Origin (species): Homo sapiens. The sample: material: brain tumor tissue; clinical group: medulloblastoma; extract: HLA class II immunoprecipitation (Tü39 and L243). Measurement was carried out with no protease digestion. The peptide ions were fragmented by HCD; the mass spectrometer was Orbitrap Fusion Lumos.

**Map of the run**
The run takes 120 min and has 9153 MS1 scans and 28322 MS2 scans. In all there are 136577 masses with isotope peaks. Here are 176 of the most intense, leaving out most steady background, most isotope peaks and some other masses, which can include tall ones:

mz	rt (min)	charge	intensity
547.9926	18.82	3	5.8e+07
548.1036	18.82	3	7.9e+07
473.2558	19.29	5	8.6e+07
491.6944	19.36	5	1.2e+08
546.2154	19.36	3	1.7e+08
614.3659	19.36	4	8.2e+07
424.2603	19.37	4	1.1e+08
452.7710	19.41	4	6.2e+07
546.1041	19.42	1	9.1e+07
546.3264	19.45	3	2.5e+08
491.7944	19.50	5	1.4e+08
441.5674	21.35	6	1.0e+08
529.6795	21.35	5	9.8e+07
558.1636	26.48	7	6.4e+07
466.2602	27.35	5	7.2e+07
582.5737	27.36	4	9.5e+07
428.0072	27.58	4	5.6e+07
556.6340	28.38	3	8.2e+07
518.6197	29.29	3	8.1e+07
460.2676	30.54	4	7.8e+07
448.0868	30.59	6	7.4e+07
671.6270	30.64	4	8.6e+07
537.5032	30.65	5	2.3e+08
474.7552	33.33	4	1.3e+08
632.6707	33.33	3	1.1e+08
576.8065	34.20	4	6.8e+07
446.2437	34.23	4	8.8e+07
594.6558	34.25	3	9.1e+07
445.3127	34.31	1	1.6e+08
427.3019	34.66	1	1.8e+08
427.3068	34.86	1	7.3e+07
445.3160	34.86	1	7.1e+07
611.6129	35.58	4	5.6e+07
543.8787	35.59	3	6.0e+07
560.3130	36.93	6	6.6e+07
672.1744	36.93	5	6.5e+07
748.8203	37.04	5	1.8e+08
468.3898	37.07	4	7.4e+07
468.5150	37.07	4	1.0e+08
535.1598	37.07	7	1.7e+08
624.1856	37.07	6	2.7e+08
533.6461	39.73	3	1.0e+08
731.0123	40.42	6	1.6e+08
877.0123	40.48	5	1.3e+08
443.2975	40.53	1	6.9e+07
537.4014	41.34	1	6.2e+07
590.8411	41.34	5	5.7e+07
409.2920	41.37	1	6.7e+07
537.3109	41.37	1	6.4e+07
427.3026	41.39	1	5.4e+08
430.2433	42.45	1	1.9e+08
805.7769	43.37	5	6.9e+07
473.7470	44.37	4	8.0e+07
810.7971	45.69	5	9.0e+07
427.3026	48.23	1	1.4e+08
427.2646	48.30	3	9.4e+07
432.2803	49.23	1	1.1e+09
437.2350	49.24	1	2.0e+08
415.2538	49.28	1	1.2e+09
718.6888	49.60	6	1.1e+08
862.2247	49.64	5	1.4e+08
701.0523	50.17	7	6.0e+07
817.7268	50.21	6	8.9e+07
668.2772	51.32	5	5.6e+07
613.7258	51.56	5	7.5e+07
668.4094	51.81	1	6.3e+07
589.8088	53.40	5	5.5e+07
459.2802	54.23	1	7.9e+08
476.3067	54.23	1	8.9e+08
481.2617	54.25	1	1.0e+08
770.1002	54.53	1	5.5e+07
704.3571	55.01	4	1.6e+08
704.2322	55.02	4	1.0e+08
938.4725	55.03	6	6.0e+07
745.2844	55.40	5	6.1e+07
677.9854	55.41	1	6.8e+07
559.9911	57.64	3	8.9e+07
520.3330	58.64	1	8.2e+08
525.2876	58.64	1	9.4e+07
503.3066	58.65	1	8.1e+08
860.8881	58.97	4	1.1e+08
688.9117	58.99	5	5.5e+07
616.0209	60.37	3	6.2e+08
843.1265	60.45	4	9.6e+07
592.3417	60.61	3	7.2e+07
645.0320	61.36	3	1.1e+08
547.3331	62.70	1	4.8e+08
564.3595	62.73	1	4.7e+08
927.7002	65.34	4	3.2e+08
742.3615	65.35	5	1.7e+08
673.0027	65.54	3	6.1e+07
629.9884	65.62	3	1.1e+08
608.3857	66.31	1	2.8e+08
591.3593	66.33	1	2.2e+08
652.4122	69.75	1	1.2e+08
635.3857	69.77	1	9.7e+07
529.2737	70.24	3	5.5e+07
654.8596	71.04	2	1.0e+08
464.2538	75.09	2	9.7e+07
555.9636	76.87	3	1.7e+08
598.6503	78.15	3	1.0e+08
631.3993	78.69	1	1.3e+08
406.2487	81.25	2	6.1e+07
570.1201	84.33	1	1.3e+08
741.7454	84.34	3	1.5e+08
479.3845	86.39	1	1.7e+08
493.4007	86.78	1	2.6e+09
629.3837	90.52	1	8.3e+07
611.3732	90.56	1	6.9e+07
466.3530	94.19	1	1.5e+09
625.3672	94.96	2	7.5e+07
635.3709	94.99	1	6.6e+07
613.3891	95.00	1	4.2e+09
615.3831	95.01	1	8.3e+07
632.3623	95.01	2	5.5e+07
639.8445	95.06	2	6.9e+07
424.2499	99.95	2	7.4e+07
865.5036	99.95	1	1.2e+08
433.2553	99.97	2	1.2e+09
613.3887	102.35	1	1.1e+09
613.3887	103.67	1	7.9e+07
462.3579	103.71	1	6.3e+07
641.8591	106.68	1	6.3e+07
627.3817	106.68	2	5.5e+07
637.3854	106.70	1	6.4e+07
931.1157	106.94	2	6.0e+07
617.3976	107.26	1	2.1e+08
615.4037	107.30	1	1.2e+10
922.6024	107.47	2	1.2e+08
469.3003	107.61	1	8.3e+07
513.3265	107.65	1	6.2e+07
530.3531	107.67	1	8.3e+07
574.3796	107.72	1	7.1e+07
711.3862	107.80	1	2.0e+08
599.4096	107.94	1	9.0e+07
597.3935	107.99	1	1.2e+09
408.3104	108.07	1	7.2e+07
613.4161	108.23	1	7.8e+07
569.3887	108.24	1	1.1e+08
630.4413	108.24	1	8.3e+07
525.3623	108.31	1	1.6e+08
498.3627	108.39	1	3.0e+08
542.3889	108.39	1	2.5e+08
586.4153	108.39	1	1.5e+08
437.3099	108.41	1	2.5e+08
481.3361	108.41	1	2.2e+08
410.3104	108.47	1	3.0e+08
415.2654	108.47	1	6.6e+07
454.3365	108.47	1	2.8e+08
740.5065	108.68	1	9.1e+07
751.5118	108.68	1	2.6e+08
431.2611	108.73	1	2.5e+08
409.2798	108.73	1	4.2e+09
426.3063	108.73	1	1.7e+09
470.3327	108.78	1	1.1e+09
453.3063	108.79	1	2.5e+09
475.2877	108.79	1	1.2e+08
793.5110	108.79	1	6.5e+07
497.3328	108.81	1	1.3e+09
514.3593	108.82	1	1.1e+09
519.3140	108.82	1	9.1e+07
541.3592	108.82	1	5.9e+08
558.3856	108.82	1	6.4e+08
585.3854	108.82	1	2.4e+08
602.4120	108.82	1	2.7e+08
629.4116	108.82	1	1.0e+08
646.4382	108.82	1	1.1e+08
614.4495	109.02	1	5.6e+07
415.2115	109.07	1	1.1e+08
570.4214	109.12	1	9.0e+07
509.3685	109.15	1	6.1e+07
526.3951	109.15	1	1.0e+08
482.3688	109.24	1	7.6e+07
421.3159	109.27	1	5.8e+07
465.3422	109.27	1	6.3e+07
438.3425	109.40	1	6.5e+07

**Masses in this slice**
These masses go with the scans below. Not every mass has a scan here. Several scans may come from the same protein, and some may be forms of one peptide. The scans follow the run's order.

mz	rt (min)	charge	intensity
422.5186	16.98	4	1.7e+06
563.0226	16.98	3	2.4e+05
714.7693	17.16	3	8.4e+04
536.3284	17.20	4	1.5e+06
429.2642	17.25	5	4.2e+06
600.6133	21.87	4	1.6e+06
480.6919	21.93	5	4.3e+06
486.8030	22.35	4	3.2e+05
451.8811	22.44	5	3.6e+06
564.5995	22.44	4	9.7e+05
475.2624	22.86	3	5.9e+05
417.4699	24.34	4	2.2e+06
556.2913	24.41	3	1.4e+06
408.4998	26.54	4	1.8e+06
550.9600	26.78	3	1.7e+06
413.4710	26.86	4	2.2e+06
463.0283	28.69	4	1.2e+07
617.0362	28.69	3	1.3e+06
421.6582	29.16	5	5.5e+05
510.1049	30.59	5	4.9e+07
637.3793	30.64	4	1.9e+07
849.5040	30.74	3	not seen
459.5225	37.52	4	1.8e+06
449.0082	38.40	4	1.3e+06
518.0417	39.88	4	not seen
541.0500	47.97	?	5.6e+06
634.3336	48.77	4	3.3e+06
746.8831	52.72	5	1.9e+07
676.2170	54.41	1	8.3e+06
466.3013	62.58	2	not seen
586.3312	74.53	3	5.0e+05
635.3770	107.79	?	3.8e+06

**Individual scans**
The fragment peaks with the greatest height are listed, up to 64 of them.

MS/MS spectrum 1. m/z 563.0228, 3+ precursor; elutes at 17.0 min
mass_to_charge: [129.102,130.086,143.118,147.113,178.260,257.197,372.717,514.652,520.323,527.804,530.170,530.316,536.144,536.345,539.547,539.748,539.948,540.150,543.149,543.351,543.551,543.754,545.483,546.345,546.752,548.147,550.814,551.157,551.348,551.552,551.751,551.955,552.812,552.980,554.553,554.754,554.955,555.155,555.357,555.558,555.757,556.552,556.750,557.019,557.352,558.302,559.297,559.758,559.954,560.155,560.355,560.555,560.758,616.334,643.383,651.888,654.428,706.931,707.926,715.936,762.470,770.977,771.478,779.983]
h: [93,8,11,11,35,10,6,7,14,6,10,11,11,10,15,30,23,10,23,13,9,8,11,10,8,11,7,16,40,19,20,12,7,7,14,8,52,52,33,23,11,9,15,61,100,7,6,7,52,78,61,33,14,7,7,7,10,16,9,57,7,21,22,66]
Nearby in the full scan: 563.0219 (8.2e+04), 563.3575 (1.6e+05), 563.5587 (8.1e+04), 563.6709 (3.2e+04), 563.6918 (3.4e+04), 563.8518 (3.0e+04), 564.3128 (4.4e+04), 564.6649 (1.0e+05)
Interpretation: KKKKRFSFKKSFK, 90%
Peaks accounted for: y1 = 147.11, y10^2 = 651.89, y11^2 = 715.94, y12^2 = 779.98, y12^3 = 520.32, b2 = 257.20, b2^2 = 129.10, b12^2 = 770.98, y1-17 = 130.09, y11-18^2 = 706.93, b12-17^2 = 762.47, p-18^3 = 557.02, p-17^3 = 557.35, b12^2+i = 771.48

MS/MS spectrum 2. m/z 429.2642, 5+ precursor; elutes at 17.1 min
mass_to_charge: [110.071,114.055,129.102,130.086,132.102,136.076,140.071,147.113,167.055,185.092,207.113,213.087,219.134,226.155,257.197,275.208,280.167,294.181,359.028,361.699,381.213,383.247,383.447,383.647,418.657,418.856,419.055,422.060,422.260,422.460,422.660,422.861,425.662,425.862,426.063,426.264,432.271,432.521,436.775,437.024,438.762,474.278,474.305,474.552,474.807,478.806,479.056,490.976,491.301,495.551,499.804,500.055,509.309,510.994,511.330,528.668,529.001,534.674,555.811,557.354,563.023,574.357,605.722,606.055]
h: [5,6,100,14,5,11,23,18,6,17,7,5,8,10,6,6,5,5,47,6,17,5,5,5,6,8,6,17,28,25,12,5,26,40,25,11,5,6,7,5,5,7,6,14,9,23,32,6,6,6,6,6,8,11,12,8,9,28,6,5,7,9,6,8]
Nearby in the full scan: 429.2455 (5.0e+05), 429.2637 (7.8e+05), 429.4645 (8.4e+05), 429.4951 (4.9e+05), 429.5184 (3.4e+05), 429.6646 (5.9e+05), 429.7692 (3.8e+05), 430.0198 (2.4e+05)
Interpretation: ETPKKKKKRFSFKKSFK, 90%
Peaks accounted for: y1 = 147.11, y2 = 294.18, y3 = 381.21, y4 = 509.31, y13^3 = 563.02, y14^3 = 605.72, y15^5 = 383.25, y1-18 = 129.10, y1-17 = 130.09, y4-18 = 491.30, b2-18 = 213.09, p-18^5 = 425.66, p-17^5 = 425.86, y15^5+i = 383.45, y15^5+2i = 383.65, p-17^5+i = 426.06, p-17^5+2i = 426.26, y14^3+i = 606.06

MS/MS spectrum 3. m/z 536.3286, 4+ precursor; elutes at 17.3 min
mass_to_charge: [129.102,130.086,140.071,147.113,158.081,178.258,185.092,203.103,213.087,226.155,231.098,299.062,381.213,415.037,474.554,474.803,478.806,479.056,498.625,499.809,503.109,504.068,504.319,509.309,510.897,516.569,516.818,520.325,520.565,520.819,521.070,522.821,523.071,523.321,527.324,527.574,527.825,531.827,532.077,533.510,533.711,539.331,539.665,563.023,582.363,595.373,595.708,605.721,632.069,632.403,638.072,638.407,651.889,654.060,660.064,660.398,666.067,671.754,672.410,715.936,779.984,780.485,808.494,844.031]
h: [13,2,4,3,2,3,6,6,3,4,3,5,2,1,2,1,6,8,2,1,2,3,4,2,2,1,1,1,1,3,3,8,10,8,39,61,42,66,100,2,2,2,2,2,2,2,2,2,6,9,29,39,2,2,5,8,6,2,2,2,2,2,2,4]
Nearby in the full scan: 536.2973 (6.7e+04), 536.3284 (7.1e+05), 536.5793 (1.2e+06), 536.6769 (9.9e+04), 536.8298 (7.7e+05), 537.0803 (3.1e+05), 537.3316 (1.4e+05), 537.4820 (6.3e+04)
Same neutral mass as scan 2, in a different charge state and at about the same time. The peaks in common include that scan's y1, y3, y4, y13^3 and y14^3.
Interpretation: ETPKKKKKRFSFKKSFK, 99%
Peaks accounted for: y1 = 147.11, y3 = 381.21, y4 = 509.31, y10^2 = 651.89, y11^2 = 715.94, y12^2 = 779.98, y12^3 = 520.33, y13^2 = 844.03, y13^3 = 563.02, y14^3 = 605.72, y15^3 = 638.07, y15^4 = 478.81, y16^3 = 671.75, y16^4 = 504.07, b2 = 231.10, b16^3 = 666.07, y1-18 = 129.10, y1-17 = 130.09, b2-18 = 213.09, b13-18^2 = 808.49, a2 = 203.10, p-18^4 = 531.83, p-17^4 = 532.08, internal-PK = 226.16, y15^4+i = 479.06, y16^4+i = 504.32, y15^3+i = 638.41, y12^2+i = 780.49

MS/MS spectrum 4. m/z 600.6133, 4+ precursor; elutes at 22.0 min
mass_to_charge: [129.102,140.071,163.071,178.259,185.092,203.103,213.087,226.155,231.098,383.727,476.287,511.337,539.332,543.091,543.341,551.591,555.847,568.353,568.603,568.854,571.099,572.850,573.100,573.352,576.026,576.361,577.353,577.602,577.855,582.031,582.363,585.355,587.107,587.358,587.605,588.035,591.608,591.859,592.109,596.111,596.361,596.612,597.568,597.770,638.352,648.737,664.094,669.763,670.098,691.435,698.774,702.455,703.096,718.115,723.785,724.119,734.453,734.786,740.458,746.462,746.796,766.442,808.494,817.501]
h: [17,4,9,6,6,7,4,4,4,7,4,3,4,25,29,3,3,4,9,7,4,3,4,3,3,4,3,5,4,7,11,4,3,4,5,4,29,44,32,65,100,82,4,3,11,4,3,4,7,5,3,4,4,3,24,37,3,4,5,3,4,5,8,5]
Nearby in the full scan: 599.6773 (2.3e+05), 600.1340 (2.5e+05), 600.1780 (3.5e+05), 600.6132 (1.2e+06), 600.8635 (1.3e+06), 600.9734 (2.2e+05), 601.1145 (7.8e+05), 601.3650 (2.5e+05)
Relative to scan 3, the neutral mass is about 257.14 Da heavier. Shared peaks include that scan's b2. Moved by the same mass, divided by the ion's charge: that scan's y3 to 638.35 (y6 here), y4 to 766.44 (y7 here), y13^3 to 648.74 (y16^3 here), y14^3 to 691.44 (y17^3 here), y15^3 to 723.79 (y18^3 here).
Interpretation: ETPKKKKKRFSFKKSFKLSG, 90%
Peaks accounted for: y2 = 163.07, y6 = 638.35, y7 = 766.44, y7^2 = 383.73, y16^3 = 648.74, y17^3 = 691.44, y18^3 = 723.79, y18^4 = 543.09, y19^4 = 568.35, b2 = 231.10, b13^2 = 817.50, b14^3 = 588.04, b18^3 = 746.46, b2-18 = 213.09, b13-18^2 = 808.49, a2 = 203.10, p-18^4 = 596.11, p-17^4 = 596.36, internal-SFKL = 476.29, y18^4+i = 543.34, y19^4+i = 568.60, y19^4+2i = 568.85, p-17^4+i = 596.61, y18^3+i = 724.12, b18^3+i = 746.80

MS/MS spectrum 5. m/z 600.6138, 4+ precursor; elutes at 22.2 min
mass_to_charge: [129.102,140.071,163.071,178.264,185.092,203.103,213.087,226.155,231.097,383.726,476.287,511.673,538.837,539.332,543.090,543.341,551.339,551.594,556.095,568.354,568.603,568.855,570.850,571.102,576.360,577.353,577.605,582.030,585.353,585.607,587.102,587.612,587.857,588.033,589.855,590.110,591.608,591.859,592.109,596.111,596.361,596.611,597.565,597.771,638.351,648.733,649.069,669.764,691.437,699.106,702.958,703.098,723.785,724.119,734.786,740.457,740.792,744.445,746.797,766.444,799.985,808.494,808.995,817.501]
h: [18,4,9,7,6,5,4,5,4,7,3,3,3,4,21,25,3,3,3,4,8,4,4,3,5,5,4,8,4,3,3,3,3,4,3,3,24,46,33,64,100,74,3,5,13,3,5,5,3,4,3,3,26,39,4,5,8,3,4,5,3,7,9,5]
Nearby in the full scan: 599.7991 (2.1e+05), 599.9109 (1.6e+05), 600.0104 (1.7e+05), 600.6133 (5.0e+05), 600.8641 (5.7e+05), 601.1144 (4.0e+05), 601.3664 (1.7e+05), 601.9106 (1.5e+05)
Same precursor as scan 4 and at about the same time. The peaks in common include that scan's y6, y7, y7^2, y16^3, y17^3, y18^3, y18^4 and y19^4.
Interpretation: ETPKKKKKRFSFKKSFKLSG, 90%
Peaks accounted for: y2 = 163.07, y6 = 638.35, y7 = 766.44, y7^2 = 383.73, y16^3 = 648.73, y17^3 = 691.44, y18^3 = 723.79, y18^4 = 543.09, y19^4 = 568.35, b2 = 231.10, b13^2 = 817.50, b14^3 = 588.03, b2-18 = 213.09, b12-18^2 = 744.45, b13-18^2 = 808.49, a2 = 203.10, p-18^4 = 596.11, p-17^4 = 596.36, internal-SFKL = 476.29, y18^4+i = 543.34, y19^4+i = 568.60, y19^4+2i = 568.86, p-17^4+i = 596.61, y16^3+i = 649.07, y18^3+i = 724.12, b13-18^2+i = 809.00

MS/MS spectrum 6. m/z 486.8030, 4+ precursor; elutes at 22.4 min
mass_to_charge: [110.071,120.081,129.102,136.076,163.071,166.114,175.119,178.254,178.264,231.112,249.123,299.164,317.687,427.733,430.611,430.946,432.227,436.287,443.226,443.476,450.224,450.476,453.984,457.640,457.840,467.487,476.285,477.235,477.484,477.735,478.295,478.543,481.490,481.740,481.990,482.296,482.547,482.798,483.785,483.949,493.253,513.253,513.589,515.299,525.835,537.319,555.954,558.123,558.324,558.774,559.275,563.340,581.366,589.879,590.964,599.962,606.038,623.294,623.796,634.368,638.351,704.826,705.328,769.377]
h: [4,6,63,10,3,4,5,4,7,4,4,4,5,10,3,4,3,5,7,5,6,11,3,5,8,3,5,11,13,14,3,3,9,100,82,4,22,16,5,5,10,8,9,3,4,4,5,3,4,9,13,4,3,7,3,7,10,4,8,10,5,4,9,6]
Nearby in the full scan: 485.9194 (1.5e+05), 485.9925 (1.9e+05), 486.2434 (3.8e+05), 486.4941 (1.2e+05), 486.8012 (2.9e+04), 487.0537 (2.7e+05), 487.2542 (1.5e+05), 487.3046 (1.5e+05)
Compared with scan 4, the neutral mass is about 455.24 Da lighter. Shared peaks include that scan's y2 and y6. Moved by the same mass, divided by the ion's charge: that scan's b13^2 to 589.88 (b9^2 here), b14^3 to 436.29 (b10^3 here).
Interpretation: KKKKRFSFKKSFKLSG, 90%
Peaks accounted for: y2 = 163.07, y6 = 638.35, y14^3 = 563.34, y15^3 = 606.04, b2^2 = 129.10, b8^2 = 525.84, b9^2 = 589.88, b10^3 = 436.29, b9-17^2 = 581.37, p-18^4 = 482.30, p-17^4 = 482.55, internal-SFKL = 476.29, immonium F = 120.08, p-17^4+i = 482.80

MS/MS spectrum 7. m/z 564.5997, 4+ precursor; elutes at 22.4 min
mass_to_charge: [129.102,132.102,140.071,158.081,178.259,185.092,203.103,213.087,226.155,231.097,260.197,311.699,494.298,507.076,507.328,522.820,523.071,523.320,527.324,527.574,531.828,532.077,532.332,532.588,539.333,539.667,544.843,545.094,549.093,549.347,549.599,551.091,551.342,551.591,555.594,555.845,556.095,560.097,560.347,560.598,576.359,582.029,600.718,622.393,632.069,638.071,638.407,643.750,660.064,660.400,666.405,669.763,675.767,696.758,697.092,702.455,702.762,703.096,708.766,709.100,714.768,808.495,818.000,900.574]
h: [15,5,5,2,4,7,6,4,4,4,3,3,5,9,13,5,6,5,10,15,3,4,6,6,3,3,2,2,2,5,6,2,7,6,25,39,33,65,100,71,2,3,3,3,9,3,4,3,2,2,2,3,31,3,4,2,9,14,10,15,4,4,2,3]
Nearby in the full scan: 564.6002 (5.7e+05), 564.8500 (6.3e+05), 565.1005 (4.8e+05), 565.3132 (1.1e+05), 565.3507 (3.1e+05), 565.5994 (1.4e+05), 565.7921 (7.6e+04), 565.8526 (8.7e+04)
Relative to scan 3, the neutral mass is about 113.08 Da heavier. Recurring here: that scan's b2. Moved by the same mass, divided by the ion's charge: that scan's y1 to 260.20 (y2 here), y3 to 494.30 (y4 here), y4 to 622.39 (y5 here), y13^2 to 900.57 (y14^2 here), y13^3 to 600.72 (y14^3 here).
Interpretation: ETPKKKKKRFSFKKSFKL, 90%
Peaks accounted for: y1 = 132.10, y2 = 260.20, y4 = 494.30, y5 = 622.39, y5^2 = 311.70, y14^2 = 900.57, y14^3 = 600.72, y16^3 = 675.77, y16^4 = 507.08, b2 = 231.10, b17^3 = 708.77, b2-18 = 213.09, b13-18^2 = 808.50, a2 = 203.10, p-18^4 = 560.10, p-17^4 = 560.35, y16^4+i = 507.33, p-17^4+i = 560.60, b17^3+i = 709.10

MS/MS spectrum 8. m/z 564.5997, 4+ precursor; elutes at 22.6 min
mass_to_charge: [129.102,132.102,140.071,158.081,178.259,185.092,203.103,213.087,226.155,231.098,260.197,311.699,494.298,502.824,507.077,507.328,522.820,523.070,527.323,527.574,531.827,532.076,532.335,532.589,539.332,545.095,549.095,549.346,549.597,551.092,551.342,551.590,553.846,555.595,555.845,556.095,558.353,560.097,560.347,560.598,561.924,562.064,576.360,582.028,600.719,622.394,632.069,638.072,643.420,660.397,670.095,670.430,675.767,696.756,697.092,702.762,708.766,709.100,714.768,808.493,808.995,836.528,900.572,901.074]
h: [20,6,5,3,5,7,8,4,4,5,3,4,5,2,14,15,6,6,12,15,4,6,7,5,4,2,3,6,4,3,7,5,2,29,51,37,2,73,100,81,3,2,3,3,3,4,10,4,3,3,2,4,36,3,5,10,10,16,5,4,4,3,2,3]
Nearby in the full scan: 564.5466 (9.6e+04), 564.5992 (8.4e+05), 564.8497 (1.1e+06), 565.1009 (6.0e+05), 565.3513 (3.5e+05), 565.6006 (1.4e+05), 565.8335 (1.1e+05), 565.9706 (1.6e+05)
The same precursor as scan 7 and at about the same time. The peaks in common include that scan's y2, y4, y5, y5^2, y14^2, y14^3, y16^3 and y16^4.
Interpretation: ETPKKKKKRFSFKKSFKL, 90%
Peaks accounted for: y1 = 132.10, y2 = 260.20, y4 = 494.30, y5 = 622.39, y5^2 = 311.70, y13^2 = 836.53, y14^2 = 900.57, y14^3 = 600.72, y15^3 = 643.42, y16^3 = 675.77, y16^4 = 507.08, b2 = 231.10, b17^3 = 708.77, b2-18 = 213.09, b13-18^2 = 808.49, a2 = 203.10, p-18^4 = 560.10, p-17^4 = 560.35, y16^4+i = 507.33, p-17^4+i = 560.60, b17^3+i = 709.10, b13-18^2+i = 809.00, y14^2+i = 901.07

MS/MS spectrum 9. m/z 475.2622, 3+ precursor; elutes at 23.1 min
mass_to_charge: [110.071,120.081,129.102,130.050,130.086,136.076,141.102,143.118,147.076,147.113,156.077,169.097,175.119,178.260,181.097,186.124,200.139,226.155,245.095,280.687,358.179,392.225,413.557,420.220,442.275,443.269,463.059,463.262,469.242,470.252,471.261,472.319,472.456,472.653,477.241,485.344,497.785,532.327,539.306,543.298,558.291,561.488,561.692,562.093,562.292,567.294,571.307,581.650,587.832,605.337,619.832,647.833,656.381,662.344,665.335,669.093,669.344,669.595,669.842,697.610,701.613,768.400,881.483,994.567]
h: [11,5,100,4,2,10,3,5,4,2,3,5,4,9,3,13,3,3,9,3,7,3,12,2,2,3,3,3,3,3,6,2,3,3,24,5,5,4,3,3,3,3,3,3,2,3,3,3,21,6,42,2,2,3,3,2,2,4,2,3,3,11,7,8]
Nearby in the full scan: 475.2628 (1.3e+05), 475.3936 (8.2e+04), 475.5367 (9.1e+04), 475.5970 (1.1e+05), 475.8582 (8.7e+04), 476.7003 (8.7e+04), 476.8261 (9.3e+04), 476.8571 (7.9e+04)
Interpretation: GKPM(+15.99)IIYKGGTSR, 99%
Peaks accounted for: y1 = 175.12, y4 = 420.22, y5 = 477.24, y6 = 605.34, y7 = 768.40, y8 = 881.48, y9 = 994.57, y9^2 = 497.79, y10^2 = 571.31, y11^2 = 619.83, y11^3 = 413.56, b2 = 186.12, b5 = 543.30, b6 = 656.38, y10-64^2 = 539.31, y11-64^2 = 587.83, b2-17 = 169.10, internal-PM(+15.99)I = 358.18, internal-PM(+15.99)II = 471.26, immonium Y = 136.08

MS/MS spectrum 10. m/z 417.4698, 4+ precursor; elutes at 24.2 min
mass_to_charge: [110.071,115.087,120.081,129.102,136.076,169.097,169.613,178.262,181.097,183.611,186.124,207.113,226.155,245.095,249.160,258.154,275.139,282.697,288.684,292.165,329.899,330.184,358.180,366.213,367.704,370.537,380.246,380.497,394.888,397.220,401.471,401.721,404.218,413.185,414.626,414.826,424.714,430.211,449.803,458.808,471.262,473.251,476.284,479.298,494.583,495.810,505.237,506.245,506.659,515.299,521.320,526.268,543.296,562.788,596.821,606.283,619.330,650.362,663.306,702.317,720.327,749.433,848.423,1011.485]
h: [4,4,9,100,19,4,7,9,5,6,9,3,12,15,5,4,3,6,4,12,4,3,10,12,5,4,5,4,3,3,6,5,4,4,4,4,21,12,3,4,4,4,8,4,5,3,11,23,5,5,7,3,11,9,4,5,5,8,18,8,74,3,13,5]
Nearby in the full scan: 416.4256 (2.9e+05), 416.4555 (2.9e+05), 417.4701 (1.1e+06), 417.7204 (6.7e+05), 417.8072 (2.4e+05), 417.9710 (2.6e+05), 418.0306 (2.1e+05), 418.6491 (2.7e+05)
Relative to scan 9, this peptide measures about 243.09 Da heavier. Shared peaks include that scan's b2 and b5. Moved by the same mass, divided by the ion's charge: that scan's y4 to 663.31 (y7 here), y5 to 720.33 (y8 here), y6 to 848.42 (y9 here), y7 to 1011.49 (y10 here), y9^2 to 619.33 (y12^2 here).
Interpretation: GKPM(+15.99)IIYKGGTSREGG, 95%
Peaks accounted for: y5 = 505.24, y6 = 606.28, y7 = 663.31, y8 = 720.33, y9 = 848.42, y9^2 = 424.71, y10 = 1011.49, y10^2 = 506.25, y11^2 = 562.79, y12^2 = 619.33, y14^3 = 494.58, b2 = 186.12, b4 = 430.21, b5 = 543.30, y8-18 = 702.32, b2-17 = 169.10, b4-64 = 366.21, b4-17 = 413.19, b5-64 = 479.30, b5-17 = 526.27, a5 = 515.30, p-64^4 = 401.47, internal-KP = 226.16, internal-PM(+15.99) = 245.10, internal-YK = 292.17, internal-PM(+15.99)I = 358.18, internal-PM(+15.99)II = 471.26, immonium Y = 136.08, p-64^4+i = 401.72

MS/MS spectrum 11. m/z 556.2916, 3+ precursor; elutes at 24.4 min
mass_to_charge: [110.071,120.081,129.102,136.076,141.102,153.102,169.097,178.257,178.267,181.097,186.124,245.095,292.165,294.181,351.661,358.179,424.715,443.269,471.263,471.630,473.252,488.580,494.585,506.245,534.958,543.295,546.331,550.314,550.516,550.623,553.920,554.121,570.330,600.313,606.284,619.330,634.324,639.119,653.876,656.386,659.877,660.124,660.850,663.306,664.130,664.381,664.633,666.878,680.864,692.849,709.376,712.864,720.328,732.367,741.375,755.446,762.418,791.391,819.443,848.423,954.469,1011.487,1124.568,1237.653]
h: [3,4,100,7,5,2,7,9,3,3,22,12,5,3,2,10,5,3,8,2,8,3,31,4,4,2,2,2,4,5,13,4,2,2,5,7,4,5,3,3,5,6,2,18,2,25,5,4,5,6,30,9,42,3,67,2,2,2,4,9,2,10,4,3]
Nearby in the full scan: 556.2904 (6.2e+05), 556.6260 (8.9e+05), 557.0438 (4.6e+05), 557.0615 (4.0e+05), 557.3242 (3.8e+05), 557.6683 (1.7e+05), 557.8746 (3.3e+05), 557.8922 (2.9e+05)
The same neutral mass as scan 10, in a different charge state and at about the same time. Recurring here: that scan's y7, y8, y9, y9^2, y10, y10^2, y12^2 and y14^3.
Interpretation: GKPM(+15.99)IIYKGGTSREGG, 99%
Peaks accounted for: y6 = 606.28, y7 = 663.31, y8 = 720.33, y9 = 848.42, y9^2 = 424.72, y10 = 1011.49, y10^2 = 506.25, y11 = 1124.57, y12 = 1237.65, y12^2 = 619.33, y13^2 = 692.85, y14^2 = 741.38, y14^3 = 494.59, b2 = 186.12, b5 = 543.30, b6 = 656.39, b7 = 819.44, y8-18^2 = 351.66, y13-64^2 = 660.85, y14-64^2 = 709.38, y14-18^2 = 732.37, b2-17 = 169.10, b7-64 = 755.45, p-64^3 = 534.96, internal-PM(+15.99)I = 358.18, internal-PM(+15.99)II = 471.26, internal-PM(+15.99)IIY = 634.32, internal-PM(+15.99)IIYK = 762.42, immonium Y = 136.08

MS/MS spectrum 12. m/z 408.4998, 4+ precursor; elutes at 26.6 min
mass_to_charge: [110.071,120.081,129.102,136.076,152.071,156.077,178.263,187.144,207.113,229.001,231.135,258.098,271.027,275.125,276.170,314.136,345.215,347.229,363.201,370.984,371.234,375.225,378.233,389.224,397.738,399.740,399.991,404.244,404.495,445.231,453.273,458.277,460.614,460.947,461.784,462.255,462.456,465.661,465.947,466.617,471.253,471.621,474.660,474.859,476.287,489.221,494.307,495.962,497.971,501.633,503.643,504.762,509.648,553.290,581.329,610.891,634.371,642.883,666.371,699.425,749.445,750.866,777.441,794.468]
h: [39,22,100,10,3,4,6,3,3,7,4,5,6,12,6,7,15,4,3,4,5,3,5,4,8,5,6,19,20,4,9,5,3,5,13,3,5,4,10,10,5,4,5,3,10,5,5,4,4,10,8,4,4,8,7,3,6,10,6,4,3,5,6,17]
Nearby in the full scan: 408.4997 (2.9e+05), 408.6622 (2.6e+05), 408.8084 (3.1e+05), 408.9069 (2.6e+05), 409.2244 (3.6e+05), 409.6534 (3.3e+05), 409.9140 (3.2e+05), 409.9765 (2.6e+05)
Interpretation: KKRFSFKKSFKLS, 99%
Peaks accounted for: y3 = 347.23, y5 = 581.33, y12^3 = 501.63, b2^2 = 129.10, b6 = 794.47, b6^2 = 397.74, b7^2 = 461.78, b10^2 = 642.88, b11^3 = 471.62, y4-18 = 476.29, b6-17 = 777.44, b6-17^2 = 389.22, b7-17^2 = 453.27, b10-17^2 = 634.37, p-17^4 = 404.24, internal-FK = 276.17, internal-SFK = 363.20, immonium F = 120.08, p-17^4+i = 404.50

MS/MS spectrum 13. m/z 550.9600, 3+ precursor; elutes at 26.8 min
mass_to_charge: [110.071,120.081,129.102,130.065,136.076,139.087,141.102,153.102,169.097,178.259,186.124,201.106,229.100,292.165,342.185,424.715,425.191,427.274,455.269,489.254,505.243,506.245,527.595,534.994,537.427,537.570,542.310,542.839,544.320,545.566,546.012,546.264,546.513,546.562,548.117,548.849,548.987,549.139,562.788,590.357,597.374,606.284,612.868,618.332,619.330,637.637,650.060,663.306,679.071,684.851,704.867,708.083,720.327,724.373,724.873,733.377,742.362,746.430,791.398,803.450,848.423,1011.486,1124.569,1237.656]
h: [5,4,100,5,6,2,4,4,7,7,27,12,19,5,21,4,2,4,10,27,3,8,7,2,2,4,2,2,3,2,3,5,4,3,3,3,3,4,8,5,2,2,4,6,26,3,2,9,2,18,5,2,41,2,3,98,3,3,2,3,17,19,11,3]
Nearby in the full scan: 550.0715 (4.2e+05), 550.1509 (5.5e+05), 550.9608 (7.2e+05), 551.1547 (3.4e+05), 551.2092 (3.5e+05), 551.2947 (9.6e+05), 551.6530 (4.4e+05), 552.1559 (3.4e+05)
Compared with scan 10, this peptide measures about 15.99 Da lighter. Shared peaks include that scan's y7, y8, y9, y9^2, y10, y10^2, y11^2 and y12^2. Moved by the same mass, divided by the ion's charge: scan 10's y14^3 to 489.25.
Interpretation: GKPMIIYKGGTSREGG, 99%
Peaks accounted for: y6 = 606.28, y7 = 663.31, y8 = 720.33, y9 = 848.42, y9^2 = 424.72, y10 = 1011.49, y10^2 = 506.25, y11 = 1124.57, y11^2 = 562.79, y12 = 1237.66, y12^2 = 619.33, y13^2 = 684.85, y14^2 = 733.38, y14^3 = 489.25, b2 = 186.12, b7 = 803.45, y14-18^2 = 724.37, b2-17 = 169.10, internal-PM-28 = 201.11, internal-PM = 229.10, internal-YK = 292.17, internal-PMI = 342.19, internal-PMII = 455.27, internal-PMIIY = 618.33, internal-PMIIYK = 746.43, immonium Y = 136.08, y14-18^2+i = 724.87

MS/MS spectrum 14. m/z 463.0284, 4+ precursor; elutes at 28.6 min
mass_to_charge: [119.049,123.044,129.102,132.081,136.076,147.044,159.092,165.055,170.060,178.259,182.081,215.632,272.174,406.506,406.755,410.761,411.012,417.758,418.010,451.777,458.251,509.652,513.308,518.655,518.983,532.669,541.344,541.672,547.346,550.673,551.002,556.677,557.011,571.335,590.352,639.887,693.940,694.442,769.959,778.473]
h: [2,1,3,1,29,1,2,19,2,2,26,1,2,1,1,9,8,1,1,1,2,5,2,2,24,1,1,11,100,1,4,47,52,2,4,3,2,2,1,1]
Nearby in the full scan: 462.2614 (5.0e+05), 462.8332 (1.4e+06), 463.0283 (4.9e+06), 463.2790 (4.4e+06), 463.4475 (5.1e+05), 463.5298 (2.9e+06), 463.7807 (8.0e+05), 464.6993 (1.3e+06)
Interpretation: PRGFLVKRTKRTGGLY, 90%
Peaks accounted for: y1 = 182.08, y10^2 = 590.35, y11^2 = 639.89, y13^2 = 769.96, b4 = 458.25, b5 = 571.34, b14^3 = 518.98, b15^3 = 556.68, immonium Y = 136.08, b15^3+i = 557.01

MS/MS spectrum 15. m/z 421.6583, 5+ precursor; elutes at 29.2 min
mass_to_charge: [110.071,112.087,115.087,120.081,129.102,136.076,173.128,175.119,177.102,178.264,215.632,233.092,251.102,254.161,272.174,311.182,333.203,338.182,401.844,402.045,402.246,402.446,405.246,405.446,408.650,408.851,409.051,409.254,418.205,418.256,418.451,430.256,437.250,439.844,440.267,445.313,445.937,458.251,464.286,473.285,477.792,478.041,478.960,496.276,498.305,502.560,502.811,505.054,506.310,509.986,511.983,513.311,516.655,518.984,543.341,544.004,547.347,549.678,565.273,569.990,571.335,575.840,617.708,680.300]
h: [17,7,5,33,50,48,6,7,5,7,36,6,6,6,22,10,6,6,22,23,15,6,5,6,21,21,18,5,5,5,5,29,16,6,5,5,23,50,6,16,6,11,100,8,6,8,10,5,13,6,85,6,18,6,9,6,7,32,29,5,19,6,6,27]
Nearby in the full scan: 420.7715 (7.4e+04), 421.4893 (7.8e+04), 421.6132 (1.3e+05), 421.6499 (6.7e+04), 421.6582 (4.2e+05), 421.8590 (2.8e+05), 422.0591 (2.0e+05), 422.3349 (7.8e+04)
Against scan 14, the neutral mass is about 255.17 Da heavier. Recurring here: scan 14's b4, b5 and b14^3. Shifted by that mass: scan 14's y1 to 437.25 (y3 here).
Interpretation: PRGFLVKRTKRTGGLYRV, 90%
Peaks accounted for: y3 = 437.25, y10^2 = 575.84, y12^3 = 478.96, y13^3 = 511.98, y14^3 = 549.68, y16^3 = 617.71, y17^5 = 402.25, b2 = 254.16, b3 = 311.18, b4 = 458.25, b5 = 571.34, b14^3 = 518.98, a4 = 430.26, a5 = 543.34, p-17^5 = 418.26, immonium R-17 = 112.09, immonium F = 120.08, immonium Y = 136.08, y17^5+i = 402.45

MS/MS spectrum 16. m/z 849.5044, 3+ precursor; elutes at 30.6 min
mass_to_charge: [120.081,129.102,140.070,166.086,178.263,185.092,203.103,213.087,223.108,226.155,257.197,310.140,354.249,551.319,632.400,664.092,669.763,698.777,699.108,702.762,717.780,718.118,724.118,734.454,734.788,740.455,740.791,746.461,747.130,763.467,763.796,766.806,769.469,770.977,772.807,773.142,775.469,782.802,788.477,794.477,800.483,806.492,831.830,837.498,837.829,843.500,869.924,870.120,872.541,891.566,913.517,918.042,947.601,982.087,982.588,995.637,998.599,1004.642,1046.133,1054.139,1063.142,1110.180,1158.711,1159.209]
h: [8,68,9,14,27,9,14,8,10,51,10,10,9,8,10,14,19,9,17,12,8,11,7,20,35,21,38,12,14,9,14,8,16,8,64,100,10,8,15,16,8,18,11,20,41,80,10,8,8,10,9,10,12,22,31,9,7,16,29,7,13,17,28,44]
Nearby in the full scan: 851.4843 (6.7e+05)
Relative to scan 5, the neutral mass is about 147.07 Da heavier. Moved by the same mass, divided by the ion's charge: that scan's y2 to 310.14 (y3 here), y7 to 913.52 (y8 here), y17^3 to 740.46 (y18^3 here), y18^3 to 772.81 (y19^3 here).
Interpretation: ETPKKKKKRFSFKKSFKLSGF, 99%
Peaks accounted for: y1 = 166.09, y2 = 223.11, y3 = 310.14, y5 = 551.32, y8 = 913.52, y15^2 = 918.04, y16^2 = 982.09, y17^2 = 1046.13, y18^2 = 1110.18, y18^3 = 740.46, y19^2 = 1158.71, y19^3 = 772.81, y20^3 = 806.49, b16^2 = 998.60, b2-18 = 213.09, b14-18^2 = 872.54, b17-17^2 = 1054.14, a2 = 203.10, p-18^3 = 843.50, internal-PKK = 354.25, immonium F = 120.08, y18^3+i = 740.79, y19^3+i = 773.14, y16^2+i = 982.59, y19^2+i = 1159.21

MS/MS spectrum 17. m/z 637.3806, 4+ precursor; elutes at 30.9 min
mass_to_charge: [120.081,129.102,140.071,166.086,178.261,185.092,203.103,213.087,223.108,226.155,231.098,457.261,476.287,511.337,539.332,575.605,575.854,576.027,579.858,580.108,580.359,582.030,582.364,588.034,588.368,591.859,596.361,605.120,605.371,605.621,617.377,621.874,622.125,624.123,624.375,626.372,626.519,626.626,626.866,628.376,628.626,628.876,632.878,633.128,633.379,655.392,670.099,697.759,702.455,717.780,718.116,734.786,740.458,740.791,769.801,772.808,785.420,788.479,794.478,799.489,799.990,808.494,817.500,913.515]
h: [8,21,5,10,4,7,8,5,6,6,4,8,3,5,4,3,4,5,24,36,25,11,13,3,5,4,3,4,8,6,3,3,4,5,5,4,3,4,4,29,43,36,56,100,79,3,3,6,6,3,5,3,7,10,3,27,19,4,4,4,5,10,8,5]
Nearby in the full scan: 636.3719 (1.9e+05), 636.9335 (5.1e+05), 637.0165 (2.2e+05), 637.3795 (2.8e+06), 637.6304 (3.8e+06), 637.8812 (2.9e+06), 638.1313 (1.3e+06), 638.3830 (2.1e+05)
Same neutral mass as scan 16, in a different charge state and at about the same time. Recurring here: that scan's y1, y2, y8, y18^3 and y19^3.
Interpretation: ETPKKKKKRFSFKKSFKLSGF, 90%
Peaks accounted for: y1 = 166.09, y2 = 223.11, y7 = 785.42, y8 = 913.52, y8^2 = 457.26, y17^3 = 697.76, y18^3 = 740.46, y19^3 = 772.81, y19^4 = 579.86, y20^4 = 605.12, b2 = 231.10, b13^2 = 817.50, b14^3 = 588.03, b20^3 = 794.48, b2-18 = 213.09, b13-18^2 = 808.49, a2 = 203.10, p-18^4 = 632.88, p-17^4 = 633.13, internal-SFKL = 476.29, immonium F = 120.08, y19^4+i = 580.11, y19^4+2i = 580.36, b14^3+i = 588.37, y20^4+i = 605.37, y20^4+2i = 605.62, p-17^4+i = 633.38, y18^3+i = 740.79

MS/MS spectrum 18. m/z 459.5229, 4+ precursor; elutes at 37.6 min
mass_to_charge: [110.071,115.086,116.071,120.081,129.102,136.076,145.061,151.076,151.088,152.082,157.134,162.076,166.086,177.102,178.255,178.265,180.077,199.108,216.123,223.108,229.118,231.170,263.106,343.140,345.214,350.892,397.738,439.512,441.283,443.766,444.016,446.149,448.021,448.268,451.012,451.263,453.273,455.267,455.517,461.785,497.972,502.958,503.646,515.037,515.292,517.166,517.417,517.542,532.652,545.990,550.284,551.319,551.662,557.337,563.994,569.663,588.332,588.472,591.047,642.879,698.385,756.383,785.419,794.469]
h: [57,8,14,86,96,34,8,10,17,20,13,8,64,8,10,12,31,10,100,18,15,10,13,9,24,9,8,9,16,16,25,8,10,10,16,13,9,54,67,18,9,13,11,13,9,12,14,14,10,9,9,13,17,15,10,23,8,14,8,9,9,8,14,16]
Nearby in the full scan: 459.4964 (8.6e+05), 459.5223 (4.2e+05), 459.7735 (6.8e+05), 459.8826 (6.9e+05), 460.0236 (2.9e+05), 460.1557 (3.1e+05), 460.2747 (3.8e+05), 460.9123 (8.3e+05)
Relative to scan 12, this peptide measures about 204.09 Da heavier. Shared peaks include scan 12's b2^2, b6, b6^2, b7^2 and b10^2. Shifted by that mass, divided by the ion's charge: scan 12's y3 to 551.32 (y5 here), y5 to 785.42 (y7 here), y12^3 to 569.66 (y14^3 here).
Interpretation: KKRFSFKKSFKLSGF, 99%
Peaks accounted for: y1 = 166.09, y2 = 223.11, y5 = 551.32, y6 = 698.39, y7 = 785.42, y14^3 = 569.66, b2^2 = 129.10, b6 = 794.47, b6^2 = 397.74, b7^2 = 461.79, b8^3 = 350.89, b10^2 = 642.88, b14^3 = 557.34, b7-17^2 = 453.27, p-17^4 = 455.27, immonium F = 120.08, p-17^4+i = 455.52

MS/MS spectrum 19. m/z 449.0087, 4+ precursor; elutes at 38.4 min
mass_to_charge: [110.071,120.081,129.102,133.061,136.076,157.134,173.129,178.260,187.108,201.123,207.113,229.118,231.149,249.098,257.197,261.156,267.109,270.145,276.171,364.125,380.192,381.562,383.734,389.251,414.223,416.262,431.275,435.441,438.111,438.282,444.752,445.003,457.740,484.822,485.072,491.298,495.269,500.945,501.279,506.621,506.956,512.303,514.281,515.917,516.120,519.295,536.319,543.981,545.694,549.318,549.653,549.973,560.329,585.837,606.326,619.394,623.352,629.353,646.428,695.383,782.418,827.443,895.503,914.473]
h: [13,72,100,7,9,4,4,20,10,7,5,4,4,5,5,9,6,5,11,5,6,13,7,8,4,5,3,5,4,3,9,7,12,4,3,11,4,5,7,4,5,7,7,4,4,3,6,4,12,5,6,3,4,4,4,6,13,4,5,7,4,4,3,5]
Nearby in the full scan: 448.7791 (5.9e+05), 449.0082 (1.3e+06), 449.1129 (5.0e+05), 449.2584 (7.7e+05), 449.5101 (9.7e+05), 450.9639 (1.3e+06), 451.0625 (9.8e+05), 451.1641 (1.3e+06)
Interpretation: FKKSFKLSGFSFKKN, 99%
Peaks accounted for: y1 = 133.06, y2 = 261.16, y3 = 389.25, y4 = 536.32, y5 = 623.35, y7 = 827.44, y7^2 = 414.22, y8 = 914.47, y8^2 = 457.74, y9^2 = 514.28, y12^2 = 695.38, y13^3 = 506.62, y14^3 = 549.32, b2 = 276.17, b4 = 491.30, b6^2 = 383.73, b9^2 = 512.30, b10^2 = 585.84, b11^2 = 629.35, y4-17 = 519.30, y5-17 = 606.33, b7-18^2 = 431.28, p-17^4 = 444.75, internal-LS-28 = 173.13, internal-LS = 201.12, internal-KK = 257.20, immonium F = 120.08, p-17^4+i = 445.00, y13^3+i = 506.96, y14^3+i = 549.65

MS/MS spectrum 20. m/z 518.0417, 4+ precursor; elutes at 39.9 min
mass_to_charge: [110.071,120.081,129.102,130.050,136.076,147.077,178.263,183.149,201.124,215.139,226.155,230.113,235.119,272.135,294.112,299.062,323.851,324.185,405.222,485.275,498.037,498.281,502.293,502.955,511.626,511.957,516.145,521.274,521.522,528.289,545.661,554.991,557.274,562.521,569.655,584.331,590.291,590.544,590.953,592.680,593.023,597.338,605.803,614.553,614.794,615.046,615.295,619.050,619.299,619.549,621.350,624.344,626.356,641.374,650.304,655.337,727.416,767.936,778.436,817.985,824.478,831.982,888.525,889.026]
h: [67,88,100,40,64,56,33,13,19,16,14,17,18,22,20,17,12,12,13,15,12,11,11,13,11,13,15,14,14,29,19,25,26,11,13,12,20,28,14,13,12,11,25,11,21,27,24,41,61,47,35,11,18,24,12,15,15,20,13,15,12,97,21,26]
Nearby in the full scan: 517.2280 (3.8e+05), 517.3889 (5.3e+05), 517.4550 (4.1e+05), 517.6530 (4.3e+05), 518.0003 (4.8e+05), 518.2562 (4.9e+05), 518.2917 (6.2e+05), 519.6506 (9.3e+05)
Interpretation: KPPKPVSKMRMATPLLM(+15.99)Q, 60%; else none of these, 40%
Peaks accounted for: y1 = 147.08, y2 = 294.11, b2 = 226.16, b15^2 = 831.98, b15^3 = 554.99, b16^2 = 888.53, b16^3 = 592.68, y1-17 = 130.05, y2-64 = 230.11, b16^2+i = 889.03

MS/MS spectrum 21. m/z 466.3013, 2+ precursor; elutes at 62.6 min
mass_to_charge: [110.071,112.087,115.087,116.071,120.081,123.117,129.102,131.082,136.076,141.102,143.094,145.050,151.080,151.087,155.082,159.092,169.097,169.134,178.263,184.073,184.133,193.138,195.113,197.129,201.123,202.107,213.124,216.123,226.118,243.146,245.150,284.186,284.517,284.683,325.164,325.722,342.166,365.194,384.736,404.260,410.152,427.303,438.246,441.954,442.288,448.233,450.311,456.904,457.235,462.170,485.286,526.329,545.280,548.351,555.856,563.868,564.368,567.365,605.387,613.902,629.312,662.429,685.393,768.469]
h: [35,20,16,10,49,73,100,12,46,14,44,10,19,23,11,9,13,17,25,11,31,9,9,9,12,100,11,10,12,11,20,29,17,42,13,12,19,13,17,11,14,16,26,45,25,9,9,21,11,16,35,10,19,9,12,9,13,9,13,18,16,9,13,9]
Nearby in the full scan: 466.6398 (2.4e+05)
Interpretation: not identified

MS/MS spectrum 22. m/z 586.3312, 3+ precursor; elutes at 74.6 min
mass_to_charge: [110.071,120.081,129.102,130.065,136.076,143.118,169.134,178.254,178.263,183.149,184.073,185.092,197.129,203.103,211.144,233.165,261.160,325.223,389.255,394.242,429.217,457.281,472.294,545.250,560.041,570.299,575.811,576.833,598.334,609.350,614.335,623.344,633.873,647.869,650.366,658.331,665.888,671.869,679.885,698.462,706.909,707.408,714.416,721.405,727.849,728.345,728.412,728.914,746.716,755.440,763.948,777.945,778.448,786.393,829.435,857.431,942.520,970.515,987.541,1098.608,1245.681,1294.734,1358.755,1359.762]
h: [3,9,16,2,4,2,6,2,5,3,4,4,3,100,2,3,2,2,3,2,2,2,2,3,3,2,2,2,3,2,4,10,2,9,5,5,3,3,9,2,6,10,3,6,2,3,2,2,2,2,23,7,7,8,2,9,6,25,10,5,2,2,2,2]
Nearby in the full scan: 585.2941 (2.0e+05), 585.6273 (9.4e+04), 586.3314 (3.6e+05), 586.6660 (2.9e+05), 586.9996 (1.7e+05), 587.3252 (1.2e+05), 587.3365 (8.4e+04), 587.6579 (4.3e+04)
Interpretation: ERQMLQALKFLPVPS, 99%
Peaks accounted for: y2 = 203.10, y7^2 = 394.24, b4 = 545.25, b5 = 658.33, b6 = 786.39, b7 = 857.43, b7^2 = 429.22, b8 = 970.52, b9 = 1098.61, b10 = 1245.68, b10^2 = 623.34, b11 = 1358.76, b11^2 = 679.89, b12^2 = 728.41, b13^2 = 777.95, y2-18 = 185.09, b10-18^2 = 614.34, a7 = 829.44, a8 = 942.52, internal-PV-28 = 169.13, internal-LP-28 = 183.15, internal-PV = 197.13, internal-LP = 211.14, internal-FL-28 = 233.17, internal-FL = 261.16, internal-LKF = 389.26, internal-FLPV = 457.28, immonium F = 120.08, b12^2+i = 728.91, b13^2+i = 778.45, b11+i = 1359.76

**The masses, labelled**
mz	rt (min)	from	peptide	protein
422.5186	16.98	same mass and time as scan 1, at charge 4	KKKKRFSFKKSFK	MARCKS
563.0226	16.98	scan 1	KKKKRFSFKKSFK	MARCKS
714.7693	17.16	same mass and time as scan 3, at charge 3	ETPKKKKKRFSFKKSFK	MARCKS
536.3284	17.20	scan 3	ETPKKKKKRFSFKKSFK	MARCKS
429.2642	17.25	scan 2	ETPKKKKKRFSFKKSFK	MARCKS
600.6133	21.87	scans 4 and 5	ETPKKKKKRFSFKKSFKLSG	MARCKS
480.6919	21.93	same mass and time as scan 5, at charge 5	ETPKKKKKRFSFKKSFKLSG	MARCKS
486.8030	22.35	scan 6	KKKKRFSFKKSFKLSG	MARCKS
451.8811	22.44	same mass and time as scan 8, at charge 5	ETPKKKKKRFSFKKSFKL	MARCKS
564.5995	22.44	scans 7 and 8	ETPKKKKKRFSFKKSFKL	MARCKS
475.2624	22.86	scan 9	GKPM(+15.99)IIYKGGTSR	GSN
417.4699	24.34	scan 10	GKPM(+15.99)IIYKGGTSREGG	GSN
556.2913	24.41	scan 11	GKPM(+15.99)IIYKGGTSREGG	GSN
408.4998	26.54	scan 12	KKRFSFKKSFKLS	MARCKS
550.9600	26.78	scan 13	GKPMIIYKGGTSREGG	GSN
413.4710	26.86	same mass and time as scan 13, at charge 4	GKPMIIYKGGTSREGG	GSN
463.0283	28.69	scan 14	PRGFLVKRTKRTGGLY	INSM2
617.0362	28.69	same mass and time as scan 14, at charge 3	PRGFLVKRTKRTGGLY	INSM2
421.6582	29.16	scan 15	PRGFLVKRTKRTGGLYRV	INSM2
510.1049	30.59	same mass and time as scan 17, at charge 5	ETPKKKKKRFSFKKSFKLSGF	MARCKS
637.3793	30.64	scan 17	ETPKKKKKRFSFKKSFKLSGF	MARCKS
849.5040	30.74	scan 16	ETPKKKKKRFSFKKSFKLSGF	MARCKS
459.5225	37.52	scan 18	KKRFSFKKSFKLSGF	MARCKS
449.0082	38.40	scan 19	FKKSFKLSGFSFKKN	MARCKS
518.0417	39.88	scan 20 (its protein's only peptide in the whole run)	KPPKPVSKMRMATPLLM(+15.99)Q (uncertain)	CD74, if the peptide is right (rests on one peptide)
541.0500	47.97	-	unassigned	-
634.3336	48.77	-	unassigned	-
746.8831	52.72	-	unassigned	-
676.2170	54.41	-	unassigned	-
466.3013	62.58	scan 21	unassigned	-
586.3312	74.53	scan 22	ERQMLQALKFLPVPS	FSD1
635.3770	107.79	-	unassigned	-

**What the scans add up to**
- Scans 1, 2, 3, 4, 5, 6, 7, 8, 12, 16, 17, 18 and 19: 9 peptides of Myristoylated alanine-rich C-kinase substrate (MARCKS, P29966). These scans cover residues 149-174 of its 332 residues.
- Scans 9, 10, 11 and 13: 2 peptides of Gelsolin (GSN, P06396). These scans cover residues 541-556 of its 782 residues.
- Scans 14 and 15: 2 peptides of Insulinoma-associated protein 2 (INSM2, Q96T92). These scans cover residues 2-19 of its 566 residues.